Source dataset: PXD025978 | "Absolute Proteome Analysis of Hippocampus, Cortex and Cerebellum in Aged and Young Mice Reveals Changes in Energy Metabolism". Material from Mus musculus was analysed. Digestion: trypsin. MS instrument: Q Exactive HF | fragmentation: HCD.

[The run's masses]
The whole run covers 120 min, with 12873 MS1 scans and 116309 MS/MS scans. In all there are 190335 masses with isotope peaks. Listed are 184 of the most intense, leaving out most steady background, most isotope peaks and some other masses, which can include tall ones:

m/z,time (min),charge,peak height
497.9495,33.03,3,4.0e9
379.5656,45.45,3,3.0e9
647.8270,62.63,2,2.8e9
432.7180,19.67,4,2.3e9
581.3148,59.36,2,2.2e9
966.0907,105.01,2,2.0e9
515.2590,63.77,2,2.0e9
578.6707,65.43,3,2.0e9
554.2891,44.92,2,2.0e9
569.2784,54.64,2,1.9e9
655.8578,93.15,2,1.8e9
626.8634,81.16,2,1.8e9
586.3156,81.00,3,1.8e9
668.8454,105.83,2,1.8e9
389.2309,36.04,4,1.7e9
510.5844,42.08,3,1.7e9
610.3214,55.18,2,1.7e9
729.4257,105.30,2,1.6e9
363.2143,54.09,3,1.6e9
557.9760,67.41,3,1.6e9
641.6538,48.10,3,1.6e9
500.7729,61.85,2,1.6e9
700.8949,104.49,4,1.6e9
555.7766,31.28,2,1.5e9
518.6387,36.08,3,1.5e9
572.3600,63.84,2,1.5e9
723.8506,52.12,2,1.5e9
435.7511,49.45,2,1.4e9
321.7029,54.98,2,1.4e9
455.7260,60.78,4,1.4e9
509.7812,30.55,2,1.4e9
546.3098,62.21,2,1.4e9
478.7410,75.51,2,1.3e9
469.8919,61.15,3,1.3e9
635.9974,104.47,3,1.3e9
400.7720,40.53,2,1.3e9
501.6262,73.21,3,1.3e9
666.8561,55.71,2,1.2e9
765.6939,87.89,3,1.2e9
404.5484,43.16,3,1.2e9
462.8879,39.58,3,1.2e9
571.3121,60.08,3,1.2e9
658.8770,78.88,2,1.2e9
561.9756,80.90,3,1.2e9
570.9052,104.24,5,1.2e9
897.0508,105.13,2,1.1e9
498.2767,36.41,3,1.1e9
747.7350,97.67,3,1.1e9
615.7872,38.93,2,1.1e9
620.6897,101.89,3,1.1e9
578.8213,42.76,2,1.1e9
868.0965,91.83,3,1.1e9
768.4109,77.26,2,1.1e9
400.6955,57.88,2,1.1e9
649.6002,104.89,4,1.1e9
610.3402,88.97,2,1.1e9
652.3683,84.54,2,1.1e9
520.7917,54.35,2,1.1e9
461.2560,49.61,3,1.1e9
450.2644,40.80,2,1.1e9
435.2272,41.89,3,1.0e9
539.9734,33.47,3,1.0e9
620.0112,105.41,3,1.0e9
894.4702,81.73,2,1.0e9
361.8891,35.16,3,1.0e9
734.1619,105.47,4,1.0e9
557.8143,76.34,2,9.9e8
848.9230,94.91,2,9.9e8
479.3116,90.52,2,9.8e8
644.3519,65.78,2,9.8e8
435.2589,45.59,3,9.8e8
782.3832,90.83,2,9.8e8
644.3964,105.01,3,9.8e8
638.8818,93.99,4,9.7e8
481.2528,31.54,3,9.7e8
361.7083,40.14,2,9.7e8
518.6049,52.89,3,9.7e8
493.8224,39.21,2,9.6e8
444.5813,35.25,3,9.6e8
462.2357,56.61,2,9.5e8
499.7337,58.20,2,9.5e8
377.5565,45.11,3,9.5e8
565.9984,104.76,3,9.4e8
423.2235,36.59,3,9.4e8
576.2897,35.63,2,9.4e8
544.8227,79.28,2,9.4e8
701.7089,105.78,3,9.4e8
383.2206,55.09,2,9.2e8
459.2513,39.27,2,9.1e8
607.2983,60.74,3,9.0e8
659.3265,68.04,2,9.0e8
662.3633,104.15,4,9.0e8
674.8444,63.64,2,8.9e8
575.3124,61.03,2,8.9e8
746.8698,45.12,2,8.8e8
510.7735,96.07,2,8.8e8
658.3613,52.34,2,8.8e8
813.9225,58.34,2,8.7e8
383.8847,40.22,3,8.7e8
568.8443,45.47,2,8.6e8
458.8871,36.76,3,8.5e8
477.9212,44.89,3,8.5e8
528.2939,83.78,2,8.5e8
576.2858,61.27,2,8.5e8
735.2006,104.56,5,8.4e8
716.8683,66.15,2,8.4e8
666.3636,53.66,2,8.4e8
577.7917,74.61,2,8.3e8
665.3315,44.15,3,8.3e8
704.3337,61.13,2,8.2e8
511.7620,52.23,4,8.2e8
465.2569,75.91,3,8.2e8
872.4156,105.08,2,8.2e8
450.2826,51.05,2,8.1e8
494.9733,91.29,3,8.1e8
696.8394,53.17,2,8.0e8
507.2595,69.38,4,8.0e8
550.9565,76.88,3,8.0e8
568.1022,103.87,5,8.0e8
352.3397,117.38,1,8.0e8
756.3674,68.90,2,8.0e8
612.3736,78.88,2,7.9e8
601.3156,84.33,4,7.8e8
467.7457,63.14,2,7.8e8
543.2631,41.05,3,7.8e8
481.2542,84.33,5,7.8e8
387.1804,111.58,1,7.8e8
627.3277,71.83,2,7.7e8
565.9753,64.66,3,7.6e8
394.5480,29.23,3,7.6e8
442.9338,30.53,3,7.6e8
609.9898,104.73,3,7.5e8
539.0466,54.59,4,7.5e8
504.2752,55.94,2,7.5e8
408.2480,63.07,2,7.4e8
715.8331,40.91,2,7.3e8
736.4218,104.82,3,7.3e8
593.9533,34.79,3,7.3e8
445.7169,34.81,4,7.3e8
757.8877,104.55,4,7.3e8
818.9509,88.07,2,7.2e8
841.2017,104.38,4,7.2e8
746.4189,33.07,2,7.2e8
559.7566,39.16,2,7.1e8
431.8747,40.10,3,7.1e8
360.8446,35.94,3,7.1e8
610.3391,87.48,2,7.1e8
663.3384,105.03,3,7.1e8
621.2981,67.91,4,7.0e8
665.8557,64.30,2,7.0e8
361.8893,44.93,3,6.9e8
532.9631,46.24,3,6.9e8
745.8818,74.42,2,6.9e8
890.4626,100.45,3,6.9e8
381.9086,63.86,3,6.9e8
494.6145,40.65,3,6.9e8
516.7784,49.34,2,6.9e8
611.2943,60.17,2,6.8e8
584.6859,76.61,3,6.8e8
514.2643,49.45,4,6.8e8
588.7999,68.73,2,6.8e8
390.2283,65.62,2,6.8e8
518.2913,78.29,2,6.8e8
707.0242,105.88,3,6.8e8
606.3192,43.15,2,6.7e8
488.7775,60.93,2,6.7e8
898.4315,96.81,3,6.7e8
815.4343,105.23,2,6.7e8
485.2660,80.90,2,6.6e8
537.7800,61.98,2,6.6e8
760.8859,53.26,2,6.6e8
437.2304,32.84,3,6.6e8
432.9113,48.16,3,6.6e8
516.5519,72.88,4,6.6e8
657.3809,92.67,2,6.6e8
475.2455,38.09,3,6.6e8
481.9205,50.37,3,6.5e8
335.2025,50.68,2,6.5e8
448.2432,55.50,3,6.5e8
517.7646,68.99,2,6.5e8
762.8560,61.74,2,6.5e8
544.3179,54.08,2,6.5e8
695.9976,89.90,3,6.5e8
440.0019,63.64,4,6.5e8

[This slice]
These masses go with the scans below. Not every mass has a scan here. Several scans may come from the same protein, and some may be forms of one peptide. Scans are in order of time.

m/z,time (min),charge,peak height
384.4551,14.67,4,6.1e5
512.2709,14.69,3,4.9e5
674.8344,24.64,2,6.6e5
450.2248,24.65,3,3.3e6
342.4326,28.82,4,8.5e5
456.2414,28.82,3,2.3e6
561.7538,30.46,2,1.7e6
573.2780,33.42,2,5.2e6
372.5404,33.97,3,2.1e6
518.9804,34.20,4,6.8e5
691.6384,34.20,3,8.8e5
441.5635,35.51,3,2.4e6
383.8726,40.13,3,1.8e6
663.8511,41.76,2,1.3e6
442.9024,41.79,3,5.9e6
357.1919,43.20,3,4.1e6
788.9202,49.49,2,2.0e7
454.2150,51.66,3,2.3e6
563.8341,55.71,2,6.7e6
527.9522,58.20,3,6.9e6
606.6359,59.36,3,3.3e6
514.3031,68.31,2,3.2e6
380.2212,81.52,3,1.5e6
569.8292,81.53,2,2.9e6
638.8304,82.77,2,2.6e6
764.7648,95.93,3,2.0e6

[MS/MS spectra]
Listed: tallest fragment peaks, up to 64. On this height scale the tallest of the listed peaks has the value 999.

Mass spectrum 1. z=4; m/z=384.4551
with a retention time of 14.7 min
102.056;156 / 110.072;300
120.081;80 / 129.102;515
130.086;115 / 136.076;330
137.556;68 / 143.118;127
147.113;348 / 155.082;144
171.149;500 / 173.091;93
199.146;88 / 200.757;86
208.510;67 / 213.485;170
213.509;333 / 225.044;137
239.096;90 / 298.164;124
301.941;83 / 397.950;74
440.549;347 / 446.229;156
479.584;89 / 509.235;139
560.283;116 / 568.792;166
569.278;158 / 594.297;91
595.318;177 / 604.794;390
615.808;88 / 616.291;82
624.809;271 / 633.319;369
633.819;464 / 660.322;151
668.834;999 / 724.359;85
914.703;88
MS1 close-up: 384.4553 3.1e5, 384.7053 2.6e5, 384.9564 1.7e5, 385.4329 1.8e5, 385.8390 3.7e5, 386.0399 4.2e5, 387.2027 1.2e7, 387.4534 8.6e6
Possible sequences:
1. VVAERQQEYREK - 99%
Explained peaks: imm. E 102.056; y1-H2O 129.102; y1-NH3 130.086; imm. Y 136.076; y1 147.113; a2 171.149; b2 199.146; y4(2+) 298.164; y10(3+) 446.229; y8-NH3(2+) 560.283; y8(2+) 568.792; y4 595.318; y9-NH3(2+) 624.809; y9(2+) 633.319; y9(2+) iso1 633.819; y10-NH3(2+) 660.322; y10(2+) 668.834; y5 724.359

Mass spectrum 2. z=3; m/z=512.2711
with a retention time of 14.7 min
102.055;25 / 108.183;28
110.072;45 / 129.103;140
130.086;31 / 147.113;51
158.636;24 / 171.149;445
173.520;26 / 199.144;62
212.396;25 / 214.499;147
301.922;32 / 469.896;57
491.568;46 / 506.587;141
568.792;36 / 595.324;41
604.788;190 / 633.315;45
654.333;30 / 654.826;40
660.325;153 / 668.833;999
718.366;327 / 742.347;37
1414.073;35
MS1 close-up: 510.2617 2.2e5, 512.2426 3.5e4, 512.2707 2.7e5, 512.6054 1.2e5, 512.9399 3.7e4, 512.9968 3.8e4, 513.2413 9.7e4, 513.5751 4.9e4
Same neutral mass as scan 1, in a different charge state and at about the same time. Shared peaks include scan 1's b2, y1, y4, y8(2+), y9(2+) and y10(2+).
Possible sequences:
1. VVAERQQEYREK - 99%
Explained peaks: imm. E 102.055; y1-H2O 129.103; y1-NH3 130.086; y1 147.113; a2 171.149; b2 199.144; y8(2+) 568.792; y4 595.324; y9(2+) 633.315; y10-NH3(2+) 660.325; y10(2+) 668.833; y11(2+) 718.366

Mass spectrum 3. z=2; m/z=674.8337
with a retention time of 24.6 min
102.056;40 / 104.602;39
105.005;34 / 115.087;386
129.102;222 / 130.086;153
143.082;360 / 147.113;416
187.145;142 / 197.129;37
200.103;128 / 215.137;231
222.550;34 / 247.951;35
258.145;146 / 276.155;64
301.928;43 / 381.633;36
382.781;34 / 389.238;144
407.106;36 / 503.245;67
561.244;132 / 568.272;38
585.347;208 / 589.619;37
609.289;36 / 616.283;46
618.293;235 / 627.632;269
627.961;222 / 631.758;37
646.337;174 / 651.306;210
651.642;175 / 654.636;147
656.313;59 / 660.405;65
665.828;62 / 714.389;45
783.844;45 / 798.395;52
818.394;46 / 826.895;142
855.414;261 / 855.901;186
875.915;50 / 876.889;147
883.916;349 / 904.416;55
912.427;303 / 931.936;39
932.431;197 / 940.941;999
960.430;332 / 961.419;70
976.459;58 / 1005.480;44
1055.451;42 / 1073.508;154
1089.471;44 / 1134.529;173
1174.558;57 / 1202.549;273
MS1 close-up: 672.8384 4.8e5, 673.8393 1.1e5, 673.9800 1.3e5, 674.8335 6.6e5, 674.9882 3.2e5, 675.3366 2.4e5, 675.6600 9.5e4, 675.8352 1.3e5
Possible sequences:
1. LTEEERSDLEK - 99%
Explained peaks: imm. E 102.056; y1-H2O 129.102; y1-NH3 130.086; y1 147.113; a2 187.145; b2-H2O 197.129; b2 215.137; y2-H2O 258.145; y2 276.155; y3 389.238; y8(2+) 503.245; y10-H2O(2+) 609.289; y10(2+) 618.293; p-H2O(2+) 665.828; a8 932.431; b8 960.430; y8 1005.480; b9 1073.508; y9 1134.529; a10 1174.558; b10 1202.549

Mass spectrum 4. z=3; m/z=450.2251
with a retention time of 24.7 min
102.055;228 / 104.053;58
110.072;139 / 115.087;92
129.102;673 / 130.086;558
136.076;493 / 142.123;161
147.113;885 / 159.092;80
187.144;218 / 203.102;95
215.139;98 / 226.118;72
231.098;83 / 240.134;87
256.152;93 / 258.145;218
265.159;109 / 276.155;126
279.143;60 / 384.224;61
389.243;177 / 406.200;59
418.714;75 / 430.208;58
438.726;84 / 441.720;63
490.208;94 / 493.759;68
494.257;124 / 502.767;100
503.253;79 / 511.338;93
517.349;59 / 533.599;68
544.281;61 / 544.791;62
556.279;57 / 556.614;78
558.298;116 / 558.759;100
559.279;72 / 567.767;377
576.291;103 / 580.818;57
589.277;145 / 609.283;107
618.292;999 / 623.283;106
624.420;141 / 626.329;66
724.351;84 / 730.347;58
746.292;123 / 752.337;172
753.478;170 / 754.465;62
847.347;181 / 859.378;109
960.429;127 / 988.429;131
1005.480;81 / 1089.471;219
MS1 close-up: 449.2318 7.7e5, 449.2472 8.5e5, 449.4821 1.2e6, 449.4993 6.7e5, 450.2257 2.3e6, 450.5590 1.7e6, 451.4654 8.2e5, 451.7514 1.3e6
The same neutral mass as scan 3, at another charge and at about the same time. Shared peaks include that scan's b2, b8, y1, y2, y3, y8, y8(2+) and y10(2+).
Possible sequences:
1. LTEEERSDLEK - 99%
Explained peaks: imm. E 102.055; y1-H2O 129.102; y1-NH3 130.086; y1 147.113; a2 187.144; internal TE-CO 203.102; b2 215.139; internal TE 231.098; y2-H2O 258.145; y2 276.155; y3 389.243; y7-NH3(2+) 430.208; y7(2+) 438.726; y8(2+) 503.253; y9-H2O(2+) 558.759; y9(2+) 567.767; y10-H2O(2+) 609.283; y10(2+) 618.292; b8 960.429; y8 1005.480

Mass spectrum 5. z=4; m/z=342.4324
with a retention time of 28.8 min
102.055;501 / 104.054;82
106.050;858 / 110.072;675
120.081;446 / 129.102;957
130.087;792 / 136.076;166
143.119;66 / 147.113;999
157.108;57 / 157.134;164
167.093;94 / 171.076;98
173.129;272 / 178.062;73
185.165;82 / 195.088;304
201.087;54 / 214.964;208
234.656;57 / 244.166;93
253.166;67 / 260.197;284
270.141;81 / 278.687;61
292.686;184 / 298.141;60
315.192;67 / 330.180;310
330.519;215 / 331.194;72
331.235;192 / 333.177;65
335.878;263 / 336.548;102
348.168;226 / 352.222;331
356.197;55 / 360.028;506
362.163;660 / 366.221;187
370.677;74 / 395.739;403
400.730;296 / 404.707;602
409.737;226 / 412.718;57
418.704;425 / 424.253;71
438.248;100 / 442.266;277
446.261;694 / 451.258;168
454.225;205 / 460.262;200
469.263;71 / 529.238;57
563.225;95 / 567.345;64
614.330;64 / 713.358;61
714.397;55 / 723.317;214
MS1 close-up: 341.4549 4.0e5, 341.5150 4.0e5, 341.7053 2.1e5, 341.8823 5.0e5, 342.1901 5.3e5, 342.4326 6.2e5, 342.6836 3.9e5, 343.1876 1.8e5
Possible sequences:
1. GHNEREIAEAIK - 99%
Explained peaks: imm. E 102.055; imm. H 110.072; y1-H2O 129.102; y1-NH3 130.087; y1 147.113; a2 167.093; b2 195.088; y2 260.197; y3 331.235; b6(2+) 362.163; b7(2+) 418.704; y4-H2O 442.266; b8(2+) 454.225; internal NERE 529.238; b6 723.317

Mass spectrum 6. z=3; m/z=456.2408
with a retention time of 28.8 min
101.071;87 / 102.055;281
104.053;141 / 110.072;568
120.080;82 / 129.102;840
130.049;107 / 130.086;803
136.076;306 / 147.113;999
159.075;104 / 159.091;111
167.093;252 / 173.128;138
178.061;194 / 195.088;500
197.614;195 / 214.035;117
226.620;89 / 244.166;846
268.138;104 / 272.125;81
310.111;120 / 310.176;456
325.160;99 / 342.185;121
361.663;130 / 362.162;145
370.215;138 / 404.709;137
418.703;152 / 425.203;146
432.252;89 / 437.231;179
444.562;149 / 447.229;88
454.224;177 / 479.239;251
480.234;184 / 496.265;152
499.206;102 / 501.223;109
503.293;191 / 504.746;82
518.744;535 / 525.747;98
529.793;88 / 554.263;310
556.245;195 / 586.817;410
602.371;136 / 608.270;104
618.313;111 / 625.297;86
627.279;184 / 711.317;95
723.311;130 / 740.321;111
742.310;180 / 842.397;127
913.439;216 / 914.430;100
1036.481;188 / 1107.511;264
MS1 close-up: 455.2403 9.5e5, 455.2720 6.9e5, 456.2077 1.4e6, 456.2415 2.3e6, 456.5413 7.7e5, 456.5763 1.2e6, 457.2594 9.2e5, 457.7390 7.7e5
Same neutral mass as scan 5, at another charge and at about the same time. Recurring here: scan 5's b2, b6, b6(2+), b7(2+), b8(2+) and y1.
Possible sequences:
1. GHNEREIAEAIK - 99%
Explained peaks: imm. E 102.055; imm. H 110.072; y1-H2O 129.102; y1-NH3 130.086; y1 147.113; a2 167.093; b2 195.088; internal AEA 272.125; b6(2+) 362.162; b7(2+) 418.703; y11(3+) 437.231; b8(2+) 454.224; b9(2+) 518.744; y9(2+) 529.793; b10(2+) 554.263; y10(2+) 586.817; b6 723.311; b9 1036.481; b10 1107.511
Looks chimeric with: QRGPGEDAMDYK, 3+, precursor 456.21. Ions: y2 310.176; y3 425.203; b5 496.265; y4 556.245; y5 627.279; y6 742.310

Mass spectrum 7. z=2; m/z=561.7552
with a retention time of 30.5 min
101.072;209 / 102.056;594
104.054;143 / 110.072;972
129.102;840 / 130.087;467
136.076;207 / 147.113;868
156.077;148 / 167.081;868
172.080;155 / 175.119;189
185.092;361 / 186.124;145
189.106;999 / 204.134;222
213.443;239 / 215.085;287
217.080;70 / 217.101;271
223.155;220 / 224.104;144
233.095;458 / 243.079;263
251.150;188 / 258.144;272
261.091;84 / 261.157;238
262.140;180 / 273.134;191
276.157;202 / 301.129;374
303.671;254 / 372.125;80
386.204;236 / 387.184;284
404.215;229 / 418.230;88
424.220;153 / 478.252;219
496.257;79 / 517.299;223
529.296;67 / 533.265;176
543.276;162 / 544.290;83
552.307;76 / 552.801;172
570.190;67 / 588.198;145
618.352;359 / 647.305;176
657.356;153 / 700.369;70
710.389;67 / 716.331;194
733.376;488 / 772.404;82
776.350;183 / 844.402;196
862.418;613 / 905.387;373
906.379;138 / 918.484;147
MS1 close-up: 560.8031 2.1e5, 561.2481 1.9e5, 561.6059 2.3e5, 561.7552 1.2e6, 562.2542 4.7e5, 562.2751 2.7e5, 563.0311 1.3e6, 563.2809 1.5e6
Possible sequences:
1. EMEDTIQEK - 99%
Explained peaks: imm. Q 101.072; a1 102.056; imm. M 104.054; y1-H2O 129.102; y1-NH3 130.087; y1 147.113; a2 233.095; b2-H2O 243.079; y2-H2O 258.144; b2 261.091; y2 276.157; b3-H2O 372.125; y3-H2O 386.204; y3 404.215; y4 517.299; b5-H2O 588.198; y5 618.352; y6 733.376; y7-H2O 844.402; y7 862.418

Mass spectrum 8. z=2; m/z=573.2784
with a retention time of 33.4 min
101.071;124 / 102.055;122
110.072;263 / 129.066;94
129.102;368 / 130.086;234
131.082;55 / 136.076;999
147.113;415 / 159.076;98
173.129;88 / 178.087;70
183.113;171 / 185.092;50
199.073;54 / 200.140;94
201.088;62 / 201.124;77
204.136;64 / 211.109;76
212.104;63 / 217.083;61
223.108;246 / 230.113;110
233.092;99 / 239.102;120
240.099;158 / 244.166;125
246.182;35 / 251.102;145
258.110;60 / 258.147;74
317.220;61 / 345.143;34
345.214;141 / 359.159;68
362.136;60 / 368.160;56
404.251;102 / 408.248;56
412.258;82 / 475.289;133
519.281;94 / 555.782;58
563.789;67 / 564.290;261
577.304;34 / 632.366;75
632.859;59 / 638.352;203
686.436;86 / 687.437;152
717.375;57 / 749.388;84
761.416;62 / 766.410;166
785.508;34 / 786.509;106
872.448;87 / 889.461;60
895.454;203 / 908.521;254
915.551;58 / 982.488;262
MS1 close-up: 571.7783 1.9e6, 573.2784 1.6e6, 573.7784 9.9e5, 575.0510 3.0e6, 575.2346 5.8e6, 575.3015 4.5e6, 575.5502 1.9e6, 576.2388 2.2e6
Possible sequences:
1. YSEQYSAAVK - 99%
Explained peaks: imm. Q 101.071; imm. E 102.055; y1-H2O 129.102; y1-NH3 130.086; internal SA-CO 131.082; imm. Y 136.076; y1 147.113; internal SA 159.076; internal SE-H2O 199.073; internal SAA-H2O 212.104; internal SE 217.083; a2 223.108; internal SAA 230.113; b2-H2O 233.092; internal EQ-H2O 240.099; y2 246.182; b2 251.102; internal EQ 258.110; y3 317.220; internal SEQ 345.143; b3-H2O 362.136; y5 475.289; y6 638.352; y7-NH3 749.388; y7 766.410; y8 895.454; y9 982.488

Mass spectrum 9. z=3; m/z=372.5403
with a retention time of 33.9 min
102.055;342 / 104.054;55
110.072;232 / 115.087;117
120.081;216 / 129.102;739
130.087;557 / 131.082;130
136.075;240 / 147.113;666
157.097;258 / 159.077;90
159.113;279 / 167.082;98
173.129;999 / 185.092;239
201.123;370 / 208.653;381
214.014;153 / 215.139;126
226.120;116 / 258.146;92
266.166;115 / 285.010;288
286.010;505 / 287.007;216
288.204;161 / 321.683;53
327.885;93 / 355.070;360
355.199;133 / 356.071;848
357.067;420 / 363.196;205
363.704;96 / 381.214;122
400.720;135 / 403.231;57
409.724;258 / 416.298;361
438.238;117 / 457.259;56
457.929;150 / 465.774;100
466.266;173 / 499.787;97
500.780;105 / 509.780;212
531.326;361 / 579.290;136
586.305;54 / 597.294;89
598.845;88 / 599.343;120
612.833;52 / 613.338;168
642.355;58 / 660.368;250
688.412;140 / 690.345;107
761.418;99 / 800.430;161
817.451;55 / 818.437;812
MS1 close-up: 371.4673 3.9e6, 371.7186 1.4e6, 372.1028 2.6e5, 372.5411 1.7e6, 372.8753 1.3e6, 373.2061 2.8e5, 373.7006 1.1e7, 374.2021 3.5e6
Possible sequences:
1. PSLGTEDLRK - 99%
Explained peaks: imm. E 102.055; y1-H2O 129.102; y1-NH3 130.087; y1 147.113; a2 157.097; b2-H2O 167.082; b2 185.092; y3(2+) 208.653; internal SLG 258.146; y4(2+) 266.166; y5-H2O(2+) 321.683; b4 355.199; y6(2+) 381.214; y7-H2O(2+) 400.720; y7(2+) 409.724; y3 416.298; b5-H2O 438.238; y8-H2O(2+) 457.259; y8(2+) 466.266; y9-H2O(2+) 500.780; y9(2+) 509.780; y4 531.326; y5-H2O 642.355; y5 660.368; y6 761.418; y7-H2O 800.430; y7 818.437

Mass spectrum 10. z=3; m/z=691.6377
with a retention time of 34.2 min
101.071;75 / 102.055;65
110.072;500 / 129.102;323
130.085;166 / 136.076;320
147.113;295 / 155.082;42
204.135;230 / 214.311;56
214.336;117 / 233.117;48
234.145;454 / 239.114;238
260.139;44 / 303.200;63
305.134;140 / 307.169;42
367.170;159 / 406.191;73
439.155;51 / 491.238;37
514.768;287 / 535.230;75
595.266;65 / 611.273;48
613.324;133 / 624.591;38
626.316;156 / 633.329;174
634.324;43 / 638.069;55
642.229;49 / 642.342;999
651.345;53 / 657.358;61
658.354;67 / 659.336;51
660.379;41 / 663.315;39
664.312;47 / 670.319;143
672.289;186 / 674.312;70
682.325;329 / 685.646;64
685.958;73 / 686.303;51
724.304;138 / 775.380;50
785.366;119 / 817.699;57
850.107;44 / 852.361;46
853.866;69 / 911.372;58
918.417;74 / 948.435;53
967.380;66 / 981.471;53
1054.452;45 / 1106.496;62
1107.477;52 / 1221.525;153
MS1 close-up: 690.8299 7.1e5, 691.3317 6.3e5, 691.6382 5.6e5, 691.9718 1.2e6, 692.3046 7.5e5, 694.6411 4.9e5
Possible sequences:
1. HTQPMEQN(deam)GTYLHEGDSK - 98%
Explained peaks: imm. Q 101.071; imm. E 102.055; imm. H 110.072; y1-H2O 129.102; y1-NH3 130.085; imm. Y 136.076; y1 147.113; y2 234.145; b2 239.114; b3 367.170; y4 406.191; internal HEGD 439.155; y5 535.230; b5 595.266; y11(2+) 611.273; y6 672.289; p-H2O(3+) 685.646; p-NH3(3+) 685.958; b6 724.304; y7 785.366; b7 852.361; y15(2+) 853.866; b16-H2O(2+) 911.372; y8 948.435; b8 967.380; y10 1106.496; y11 1221.525

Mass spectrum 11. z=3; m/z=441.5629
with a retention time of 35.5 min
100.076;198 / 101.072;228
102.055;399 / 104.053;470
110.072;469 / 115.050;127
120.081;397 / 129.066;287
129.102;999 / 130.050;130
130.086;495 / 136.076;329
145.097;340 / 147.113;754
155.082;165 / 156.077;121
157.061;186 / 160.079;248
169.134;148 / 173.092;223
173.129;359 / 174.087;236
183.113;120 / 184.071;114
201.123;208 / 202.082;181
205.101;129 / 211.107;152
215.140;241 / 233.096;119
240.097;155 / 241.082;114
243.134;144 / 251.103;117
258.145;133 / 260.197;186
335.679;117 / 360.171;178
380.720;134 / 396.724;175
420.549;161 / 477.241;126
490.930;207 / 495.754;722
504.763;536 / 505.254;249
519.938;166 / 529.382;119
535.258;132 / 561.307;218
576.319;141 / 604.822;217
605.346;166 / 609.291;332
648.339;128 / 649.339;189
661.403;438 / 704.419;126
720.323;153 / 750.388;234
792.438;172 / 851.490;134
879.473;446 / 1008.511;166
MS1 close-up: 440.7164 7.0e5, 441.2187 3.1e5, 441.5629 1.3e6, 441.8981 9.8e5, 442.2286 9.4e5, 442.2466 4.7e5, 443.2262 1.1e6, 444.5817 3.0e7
Possible sequences:
1. NSLESMGVRTTK - 99%
Explained peaks: imm. E 102.055; imm. M 104.053; y1-H2O 129.102; y1-NH3 130.086; y1 147.113; a2 174.087; b2-H2O 184.071; b2 202.082; y7(2+) 396.724; y9-H2O(2+) 495.754; y9(2+) 504.763; y10(2+) 561.307; y11(2+) 604.822; y6 661.403; y7 792.438; y8 879.473; y9 1008.511

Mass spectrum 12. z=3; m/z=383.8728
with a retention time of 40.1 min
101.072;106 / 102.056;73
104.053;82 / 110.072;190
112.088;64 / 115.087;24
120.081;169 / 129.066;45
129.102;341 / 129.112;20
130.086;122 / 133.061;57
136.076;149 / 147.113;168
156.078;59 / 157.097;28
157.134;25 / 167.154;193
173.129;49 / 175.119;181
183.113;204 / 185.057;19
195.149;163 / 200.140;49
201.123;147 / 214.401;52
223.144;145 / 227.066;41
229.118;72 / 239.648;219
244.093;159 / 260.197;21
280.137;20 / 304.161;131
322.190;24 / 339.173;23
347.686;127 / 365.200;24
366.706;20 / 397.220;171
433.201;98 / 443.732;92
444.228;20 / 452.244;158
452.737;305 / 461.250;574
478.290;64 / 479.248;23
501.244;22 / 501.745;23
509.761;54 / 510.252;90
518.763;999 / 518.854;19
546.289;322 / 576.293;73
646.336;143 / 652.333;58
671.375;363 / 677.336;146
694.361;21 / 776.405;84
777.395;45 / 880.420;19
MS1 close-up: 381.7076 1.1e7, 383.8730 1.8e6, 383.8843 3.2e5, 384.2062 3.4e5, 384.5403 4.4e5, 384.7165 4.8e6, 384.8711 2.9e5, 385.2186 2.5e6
Possible sequences:
1. LDQVTDRFR - 99%
Explained peaks: imm. Q 101.072; imm. R-NH3 112.088; imm. F 120.081; imm. R 129.112; y1 175.119; a2 201.123; b2 229.118; y3(2+) 239.648; internal DQ 244.093; y2 322.190; y5(2+) 347.686; y6(2+) 397.220; y7-H2O(2+) 452.244; y7-NH3(2+) 452.737; y7(2+) 461.250; y3 478.290; b8-H2O(2+) 479.248; y8-H2O(2+) 509.761; y8-NH3(2+) 510.252; y8(2+) 518.763; y4-NH3 576.293; y5-NH3 677.336; y5 694.361; y6-NH3 776.405

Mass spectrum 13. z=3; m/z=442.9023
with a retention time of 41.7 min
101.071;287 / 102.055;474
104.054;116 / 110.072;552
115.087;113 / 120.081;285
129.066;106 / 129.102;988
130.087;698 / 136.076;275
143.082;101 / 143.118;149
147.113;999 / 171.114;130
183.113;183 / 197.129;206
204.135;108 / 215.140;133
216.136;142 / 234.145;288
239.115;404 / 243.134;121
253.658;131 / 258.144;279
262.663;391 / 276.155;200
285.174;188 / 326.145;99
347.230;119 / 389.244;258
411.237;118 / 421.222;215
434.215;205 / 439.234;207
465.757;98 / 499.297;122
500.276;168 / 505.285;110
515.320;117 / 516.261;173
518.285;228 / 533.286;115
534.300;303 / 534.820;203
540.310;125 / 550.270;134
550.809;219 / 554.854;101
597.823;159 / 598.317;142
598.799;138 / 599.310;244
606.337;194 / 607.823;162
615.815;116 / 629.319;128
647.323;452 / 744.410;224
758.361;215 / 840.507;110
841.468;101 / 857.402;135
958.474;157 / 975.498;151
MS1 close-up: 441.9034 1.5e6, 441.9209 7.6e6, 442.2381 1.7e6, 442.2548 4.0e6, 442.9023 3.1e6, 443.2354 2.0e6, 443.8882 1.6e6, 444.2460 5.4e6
Possible sequences:
1. LTHSLQEELEK - 99%
Explained peaks: imm. Q 101.071; imm. E 102.055; imm. H 110.072; y1-H2O 129.102; y1-NH3 130.087; y1 147.113; b2-H2O 197.129; b2 215.140; y2-H2O 258.144; y2 276.155; internal THS 326.145; y3 389.244; a4 411.237; b4-H2O 421.222; b4 439.234; y4-H2O 500.276; y4 518.285; b5-H2O 534.300; y10-NH3(2+) 598.799; y5-H2O 629.319; y5 647.323; y6-NH3 758.361; y8-NH3 958.474; y8 975.498

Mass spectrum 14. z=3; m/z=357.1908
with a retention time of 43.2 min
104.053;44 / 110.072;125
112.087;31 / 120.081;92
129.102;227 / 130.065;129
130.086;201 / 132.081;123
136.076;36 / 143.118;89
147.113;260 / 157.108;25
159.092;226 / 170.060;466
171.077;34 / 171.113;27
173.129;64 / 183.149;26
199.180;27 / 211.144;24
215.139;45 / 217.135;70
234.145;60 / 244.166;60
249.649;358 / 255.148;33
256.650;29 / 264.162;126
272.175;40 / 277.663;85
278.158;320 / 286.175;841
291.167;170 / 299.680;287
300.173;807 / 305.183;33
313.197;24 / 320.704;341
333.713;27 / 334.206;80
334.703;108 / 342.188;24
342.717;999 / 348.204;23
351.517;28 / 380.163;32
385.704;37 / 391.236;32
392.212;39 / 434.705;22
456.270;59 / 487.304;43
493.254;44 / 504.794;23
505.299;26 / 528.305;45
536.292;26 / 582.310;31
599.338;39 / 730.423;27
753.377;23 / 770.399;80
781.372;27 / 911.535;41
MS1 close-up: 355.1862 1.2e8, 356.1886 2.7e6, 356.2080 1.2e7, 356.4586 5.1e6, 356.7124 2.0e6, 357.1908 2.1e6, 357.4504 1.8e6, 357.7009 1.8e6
Possible sequences:
1. WINQHLMK - 90%
Explained peaks: imm. M 104.053; imm. H 110.072; y1-H2O 129.102; y1-NH3 130.086; y1 147.113; imm. W 159.092; a2 272.175; y2 278.158; b2 300.173; p-NH3(3+) 351.517; y6(2+) 385.704; y3 391.236; internal INQH 493.254; y4 528.305; y6-NH3 753.377; y6 770.399

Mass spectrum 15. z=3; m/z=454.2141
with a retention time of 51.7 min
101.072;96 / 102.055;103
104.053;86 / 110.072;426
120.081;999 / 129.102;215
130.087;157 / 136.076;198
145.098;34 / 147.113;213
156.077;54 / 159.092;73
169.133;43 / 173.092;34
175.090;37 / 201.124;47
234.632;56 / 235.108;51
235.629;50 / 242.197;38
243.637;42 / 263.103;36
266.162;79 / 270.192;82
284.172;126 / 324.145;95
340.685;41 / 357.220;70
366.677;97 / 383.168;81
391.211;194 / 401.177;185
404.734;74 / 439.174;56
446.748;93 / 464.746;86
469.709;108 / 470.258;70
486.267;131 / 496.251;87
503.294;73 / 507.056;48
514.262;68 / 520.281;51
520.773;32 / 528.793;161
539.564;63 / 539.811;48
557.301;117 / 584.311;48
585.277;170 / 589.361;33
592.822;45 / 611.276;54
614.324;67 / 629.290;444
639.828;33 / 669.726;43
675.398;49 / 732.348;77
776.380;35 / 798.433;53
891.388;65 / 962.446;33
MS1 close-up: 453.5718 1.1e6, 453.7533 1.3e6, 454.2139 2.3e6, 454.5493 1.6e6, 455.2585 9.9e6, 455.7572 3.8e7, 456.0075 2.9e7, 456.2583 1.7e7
Possible sequences:
1. ERDLDFDWHK - 99%
Explained peaks: a1 102.055; imm. H 110.072; imm. F 120.081; y1-H2O 129.102; y1-NH3 130.087; y1 147.113; imm. W 159.092; internal DF-CO 235.108; y3(2+) 235.629; internal DF 263.103; y2-H2O 266.162; y2 284.172; internal WH 324.145; y5(2+) 366.677; b3-H2O 383.168; b3 401.177; internal DWH 439.174; a4 486.267; b4-H2O 496.251; b4 514.262; y4 585.277; b5-H2O 611.276; b5 629.290; y5 732.348; b7 891.388

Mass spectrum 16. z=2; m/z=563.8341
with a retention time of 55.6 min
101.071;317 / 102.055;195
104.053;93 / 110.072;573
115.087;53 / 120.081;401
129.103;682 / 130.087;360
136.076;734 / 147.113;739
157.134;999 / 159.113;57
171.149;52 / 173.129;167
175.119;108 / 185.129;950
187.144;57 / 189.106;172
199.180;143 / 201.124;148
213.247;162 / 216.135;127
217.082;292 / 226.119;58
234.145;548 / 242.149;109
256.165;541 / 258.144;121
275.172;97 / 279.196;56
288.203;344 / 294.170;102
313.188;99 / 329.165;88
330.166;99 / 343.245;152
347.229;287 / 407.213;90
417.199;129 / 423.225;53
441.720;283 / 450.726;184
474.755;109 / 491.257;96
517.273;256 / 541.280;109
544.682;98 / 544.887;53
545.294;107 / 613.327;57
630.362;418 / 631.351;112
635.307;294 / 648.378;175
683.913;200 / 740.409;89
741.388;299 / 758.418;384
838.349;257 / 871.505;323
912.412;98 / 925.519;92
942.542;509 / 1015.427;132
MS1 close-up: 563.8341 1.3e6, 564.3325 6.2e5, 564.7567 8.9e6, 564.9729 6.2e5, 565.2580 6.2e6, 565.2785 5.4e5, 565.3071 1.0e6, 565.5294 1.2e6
Possible sequences:
1. ALALQLNQQK - 99%
Explained peaks: imm. Q 101.071; y1-H2O 129.103; y1-NH3 130.087; y1 147.113; a2 157.134; b2 185.129; internal LQ 242.149; b3 256.165; y2-NH3 258.144; y2 275.172; internal ALQ 313.188; y4 517.273; y5-NH3 613.327; y5 630.362; y6-NH3 741.388; y6 758.418; y7 871.505; y8-NH3 925.519; y8 942.542
Looks chimeric with: LCYNPDFEK, 2+, precursor 564.76. Ions: y3 423.225; y5 635.307; y7 912.412; y8 1015.427

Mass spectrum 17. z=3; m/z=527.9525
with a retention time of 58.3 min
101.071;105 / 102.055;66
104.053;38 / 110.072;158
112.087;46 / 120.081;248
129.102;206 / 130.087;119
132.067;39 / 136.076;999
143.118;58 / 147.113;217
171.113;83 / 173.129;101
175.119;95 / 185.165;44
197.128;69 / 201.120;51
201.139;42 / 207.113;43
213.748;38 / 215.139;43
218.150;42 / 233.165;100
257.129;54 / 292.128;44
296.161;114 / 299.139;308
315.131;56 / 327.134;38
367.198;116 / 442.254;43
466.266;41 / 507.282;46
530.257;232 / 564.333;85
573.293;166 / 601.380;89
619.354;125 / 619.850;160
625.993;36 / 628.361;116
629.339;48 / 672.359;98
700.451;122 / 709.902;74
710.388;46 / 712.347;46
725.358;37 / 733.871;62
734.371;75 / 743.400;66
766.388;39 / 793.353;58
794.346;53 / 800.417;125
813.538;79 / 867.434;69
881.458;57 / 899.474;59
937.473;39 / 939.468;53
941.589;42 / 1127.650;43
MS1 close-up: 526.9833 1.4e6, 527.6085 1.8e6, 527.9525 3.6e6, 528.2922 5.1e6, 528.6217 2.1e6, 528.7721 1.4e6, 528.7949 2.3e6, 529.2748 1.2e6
Possible sequences:
1. YYQADQLVQRVAK - 99%
Explained peaks: imm. Q 101.071; imm. R-NH3 112.087; y1-H2O 129.102; y1-NH3 130.087; imm. Y 136.076; internal VA-CO 143.118; y1 147.113; internal VA 171.113; y2-NH3 201.120; y2 218.150; internal YQ 292.128; a2 299.139; internal QAD 315.131; b2 327.134; y10(2+) 564.333; y5 601.380; y11-H2O(2+) 619.354; y11-NH3(2+) 619.850; y11(2+) 628.361; y6 700.451; y12(2+) 709.902; y7 813.538; y8 941.589; y10 1127.650

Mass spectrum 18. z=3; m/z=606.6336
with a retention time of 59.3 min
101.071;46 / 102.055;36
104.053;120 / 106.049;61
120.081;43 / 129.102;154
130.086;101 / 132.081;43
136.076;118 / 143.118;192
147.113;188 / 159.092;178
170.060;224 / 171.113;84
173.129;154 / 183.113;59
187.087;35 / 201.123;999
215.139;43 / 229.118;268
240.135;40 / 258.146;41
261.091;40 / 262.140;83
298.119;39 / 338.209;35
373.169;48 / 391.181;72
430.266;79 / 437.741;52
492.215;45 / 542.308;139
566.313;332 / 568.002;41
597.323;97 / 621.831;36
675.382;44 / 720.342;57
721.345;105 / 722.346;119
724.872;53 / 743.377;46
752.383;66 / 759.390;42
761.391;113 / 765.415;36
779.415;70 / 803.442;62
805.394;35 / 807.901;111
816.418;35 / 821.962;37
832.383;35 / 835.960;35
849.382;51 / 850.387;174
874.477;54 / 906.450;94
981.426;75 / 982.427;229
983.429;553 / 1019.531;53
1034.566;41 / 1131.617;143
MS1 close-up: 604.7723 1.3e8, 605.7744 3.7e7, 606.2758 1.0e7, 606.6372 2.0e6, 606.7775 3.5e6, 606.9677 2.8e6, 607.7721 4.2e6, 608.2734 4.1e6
Possible sequences:
1. WQELNQLTMDRQQK - 90%
Explained peaks: imm. Q 101.071; imm. E 102.055; imm. M 104.053; y1-H2O 129.102; y1-NH3 130.086; y1 147.113; imm. W 159.092; y2-NH3 258.146; b2-NH3 298.119; y4-NH3 542.308; y12-H2O(2+) 743.377; y12(2+) 752.383; y6 805.394; y13-NH3(2+) 807.901; y13(2+) 816.418; y7 906.450; y8 1019.531

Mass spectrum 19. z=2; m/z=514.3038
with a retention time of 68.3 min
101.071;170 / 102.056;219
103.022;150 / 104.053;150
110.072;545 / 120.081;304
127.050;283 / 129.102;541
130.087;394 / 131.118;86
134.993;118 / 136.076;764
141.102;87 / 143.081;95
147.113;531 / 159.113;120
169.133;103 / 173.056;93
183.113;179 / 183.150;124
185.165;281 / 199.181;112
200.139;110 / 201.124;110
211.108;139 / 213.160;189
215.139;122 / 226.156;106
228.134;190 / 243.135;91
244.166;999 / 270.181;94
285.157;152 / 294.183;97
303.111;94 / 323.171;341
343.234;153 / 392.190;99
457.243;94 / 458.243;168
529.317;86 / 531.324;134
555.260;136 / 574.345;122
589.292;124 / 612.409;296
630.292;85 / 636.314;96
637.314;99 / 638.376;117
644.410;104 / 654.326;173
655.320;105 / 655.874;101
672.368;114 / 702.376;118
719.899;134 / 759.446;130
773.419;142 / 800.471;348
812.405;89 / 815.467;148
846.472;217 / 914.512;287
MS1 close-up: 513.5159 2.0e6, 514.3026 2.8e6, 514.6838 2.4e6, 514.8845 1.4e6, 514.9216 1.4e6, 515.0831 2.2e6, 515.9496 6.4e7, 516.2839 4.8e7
Possible sequences:
1. INGMVGLVPK - 99%
Explained peaks: imm. M 104.053; y1-H2O 129.102; y1-NH3 130.087; y1 147.113; a2 200.139; b2-NH3 211.108; y2-H2O 226.156; b2 228.134; y2 244.166; internal VGL 270.181; b3 285.157; internal NGM 303.111; y3 343.234; b6-NH3 555.260; y6 612.409; y8 800.471; y9 914.512

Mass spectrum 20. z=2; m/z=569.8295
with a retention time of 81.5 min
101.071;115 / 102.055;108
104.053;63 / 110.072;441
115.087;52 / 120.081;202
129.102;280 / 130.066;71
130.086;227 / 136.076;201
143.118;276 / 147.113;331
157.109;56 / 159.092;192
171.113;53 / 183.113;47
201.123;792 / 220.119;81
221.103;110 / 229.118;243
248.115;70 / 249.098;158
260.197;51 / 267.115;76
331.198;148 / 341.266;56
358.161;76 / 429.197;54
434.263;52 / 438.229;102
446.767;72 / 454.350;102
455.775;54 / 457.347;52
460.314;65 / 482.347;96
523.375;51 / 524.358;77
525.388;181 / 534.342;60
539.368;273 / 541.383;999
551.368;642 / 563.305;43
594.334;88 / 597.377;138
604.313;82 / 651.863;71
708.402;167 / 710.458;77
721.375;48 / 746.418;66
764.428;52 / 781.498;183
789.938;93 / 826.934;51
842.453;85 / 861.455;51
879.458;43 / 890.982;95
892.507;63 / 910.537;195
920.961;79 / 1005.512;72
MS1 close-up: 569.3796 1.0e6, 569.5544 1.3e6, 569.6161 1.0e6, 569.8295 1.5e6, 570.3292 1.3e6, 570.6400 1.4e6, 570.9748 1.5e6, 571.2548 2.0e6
Possible sequences:
1. DLEALHSLLK - 99%
Explained peaks: imm. E 102.055; imm. H 110.072; y1-H2O 129.102; y1-NH3 130.086; y1 147.113; a2 201.123; b2 229.118; y2 260.197; b3 358.161; b4 429.197; y8-H2O(2+) 446.767; y8(2+) 455.775; y4 460.314; y5 597.377; y6 710.458; y7 781.498; b8-H2O 861.455; b8 879.458; y8 910.537

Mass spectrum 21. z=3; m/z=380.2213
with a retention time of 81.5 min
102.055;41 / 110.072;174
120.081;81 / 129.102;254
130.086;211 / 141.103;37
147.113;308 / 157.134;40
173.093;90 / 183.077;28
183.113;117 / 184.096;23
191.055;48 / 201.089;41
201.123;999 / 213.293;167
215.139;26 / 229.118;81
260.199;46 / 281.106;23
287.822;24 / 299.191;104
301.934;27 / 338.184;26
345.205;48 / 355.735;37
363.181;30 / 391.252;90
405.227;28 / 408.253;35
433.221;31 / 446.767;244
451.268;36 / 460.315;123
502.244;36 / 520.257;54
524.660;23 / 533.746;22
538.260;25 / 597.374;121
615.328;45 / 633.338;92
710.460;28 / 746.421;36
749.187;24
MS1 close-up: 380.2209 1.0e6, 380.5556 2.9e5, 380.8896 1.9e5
The same neutral mass as scan 20, in a different charge state and at about the same time. The peaks in common include that scan's b2, y1, y2, y4, y5 and y6.
Possible sequences:
1. DLEALHSLLK - 99%
Explained peaks: imm. E 102.055; imm. H 110.072; y1-H2O 129.102; y1-NH3 130.086; y1 147.113; internal EA-CO 173.093; internal EA-H2O 183.077; internal EA 201.089; a2 201.123; b2 229.118; y2 260.199; y5(2+) 299.191; internal LHS 338.184; y6(2+) 355.735; y7(2+) 391.252; y8-H2O(2+) 446.767; internal LHSL 451.268; y4 460.315; y5 597.374; y6 710.460

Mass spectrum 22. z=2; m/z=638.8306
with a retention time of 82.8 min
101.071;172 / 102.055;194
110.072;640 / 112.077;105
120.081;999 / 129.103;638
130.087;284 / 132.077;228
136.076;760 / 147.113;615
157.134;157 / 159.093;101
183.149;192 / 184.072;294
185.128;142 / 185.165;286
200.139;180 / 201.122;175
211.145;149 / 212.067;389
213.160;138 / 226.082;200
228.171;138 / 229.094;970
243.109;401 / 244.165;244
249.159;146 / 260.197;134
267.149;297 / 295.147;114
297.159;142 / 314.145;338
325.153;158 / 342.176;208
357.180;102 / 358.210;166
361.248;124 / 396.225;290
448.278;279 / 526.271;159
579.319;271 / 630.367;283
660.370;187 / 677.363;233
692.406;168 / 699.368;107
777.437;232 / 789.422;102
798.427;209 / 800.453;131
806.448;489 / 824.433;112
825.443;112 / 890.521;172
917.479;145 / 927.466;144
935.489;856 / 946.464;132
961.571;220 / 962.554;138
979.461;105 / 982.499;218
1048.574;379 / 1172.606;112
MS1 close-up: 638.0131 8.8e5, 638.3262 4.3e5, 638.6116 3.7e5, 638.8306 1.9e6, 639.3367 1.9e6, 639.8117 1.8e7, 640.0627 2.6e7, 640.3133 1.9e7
Possible sequences:
1. NNIENLMSTLK - 99%
Explained peaks: imm. E 102.055; y1-H2O 129.103; y1-NH3 130.087; y1 147.113; b2-NH3 212.067; b2 229.094; y2 260.197; b3-NH3 325.153; b3 342.176; internal NIE 357.180; y3 361.248; y4 448.278; y5 579.319; y6 692.406; y7-NH3 789.422; y7 806.448; y8-H2O 917.479; y8 935.489; y9 1048.574

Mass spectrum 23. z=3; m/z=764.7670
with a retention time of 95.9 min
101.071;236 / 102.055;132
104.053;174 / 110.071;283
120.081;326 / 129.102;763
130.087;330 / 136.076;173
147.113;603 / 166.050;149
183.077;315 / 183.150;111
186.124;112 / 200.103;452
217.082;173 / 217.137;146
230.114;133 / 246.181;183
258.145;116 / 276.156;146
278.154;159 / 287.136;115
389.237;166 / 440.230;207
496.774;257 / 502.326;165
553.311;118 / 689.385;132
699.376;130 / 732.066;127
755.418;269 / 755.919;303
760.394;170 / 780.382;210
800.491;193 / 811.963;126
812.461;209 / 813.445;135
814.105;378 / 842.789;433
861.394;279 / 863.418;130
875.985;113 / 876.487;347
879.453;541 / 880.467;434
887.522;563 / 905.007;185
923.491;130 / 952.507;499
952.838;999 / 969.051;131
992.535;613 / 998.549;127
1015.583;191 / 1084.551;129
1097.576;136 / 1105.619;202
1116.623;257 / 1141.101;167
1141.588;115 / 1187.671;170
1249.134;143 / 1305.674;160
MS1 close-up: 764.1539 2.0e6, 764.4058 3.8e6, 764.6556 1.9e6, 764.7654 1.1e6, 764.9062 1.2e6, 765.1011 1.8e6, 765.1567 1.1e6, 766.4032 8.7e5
Possible sequences:
1. IMAQHQAVLLATQSAQVLLEK - 99%
Explained peaks: imm. Q 101.071; imm. E 102.055; imm. M 104.053; imm. H 110.071; y1-H2O 129.102; y1-NH3 130.087; y1 147.113; a2 217.137; y2-H2O 258.145; y2 276.156; internal QSA 287.136; y3 389.237; b8(2+) 440.230; b9(2+) 496.774; y4 502.326; b10(2+) 553.311; b7 780.382; y7 800.491; b8 879.453; y8 887.522; b9 992.535; y9-NH3 998.549; y9 1015.583; b10 1105.619; y10 1116.623; y11 1187.671

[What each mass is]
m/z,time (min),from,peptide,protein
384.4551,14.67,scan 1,VVAERQQEYREK,Dst
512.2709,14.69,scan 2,VVAERQQEYREK,Dst
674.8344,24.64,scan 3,LTEEERSDLEK,Dst
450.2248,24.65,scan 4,LTEEERSDLEK,Dst
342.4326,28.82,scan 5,GHNEREIAEAIK,Sdf4
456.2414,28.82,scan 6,GHNEREIAEAIK,Sdf4
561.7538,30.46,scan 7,EMEDTIQEK,Dst
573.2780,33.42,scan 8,YSEQYSAAVK,Dst
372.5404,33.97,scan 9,PSLGTEDLRK,Dst
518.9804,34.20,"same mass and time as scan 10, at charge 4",HTQPMEQN(deam)GTYLHEGDSK,Dst
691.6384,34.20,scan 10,HTQPMEQN(deam)GTYLHEGDSK,Dst
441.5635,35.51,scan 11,NSLESMGVRTTK,Ecpas
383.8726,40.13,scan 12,LDQVTDRFR,Dst
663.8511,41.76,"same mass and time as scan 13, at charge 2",LTHSLQEELEK,Dst
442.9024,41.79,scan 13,LTHSLQEELEK,Dst
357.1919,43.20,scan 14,WINQHLMK,Dst
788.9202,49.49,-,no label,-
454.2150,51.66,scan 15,ERDLDFDWHK,Dst
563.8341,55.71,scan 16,ALALQLNQQK,Dst
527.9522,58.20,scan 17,YYQADQLVQRVAK,Dst
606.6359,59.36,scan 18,WQELNQLTMDRQQK,Dst
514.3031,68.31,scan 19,INGMVGLVPK,Nck1
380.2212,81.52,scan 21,DLEALHSLLK,Dst
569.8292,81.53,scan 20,DLEALHSLLK,Dst
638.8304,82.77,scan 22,NNIENLMSTLK,Dst
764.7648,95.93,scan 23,IMAQHQAVLLATQSAQVLLEK,Dst

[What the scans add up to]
- Scans 1, 2, 3, 4, 7, 8, 9, 10, 12, 13, 14, 15, 16, 17, 18, 20, 21, 22 and 23: 16 peptides of Dystonin (Dst, Q91ZU6). These scans cover residues 44-51, 456-468, 1205-1215, 1251-1260, 1325-1334, 1353-1362, 1505-1515, 3563-3574, 3726-3743, 3786-3806, 3843-3853, 3949-3957, 4250-4259, 4286-4294, 4331-4340 and 4537-4550 of its 7393 residues.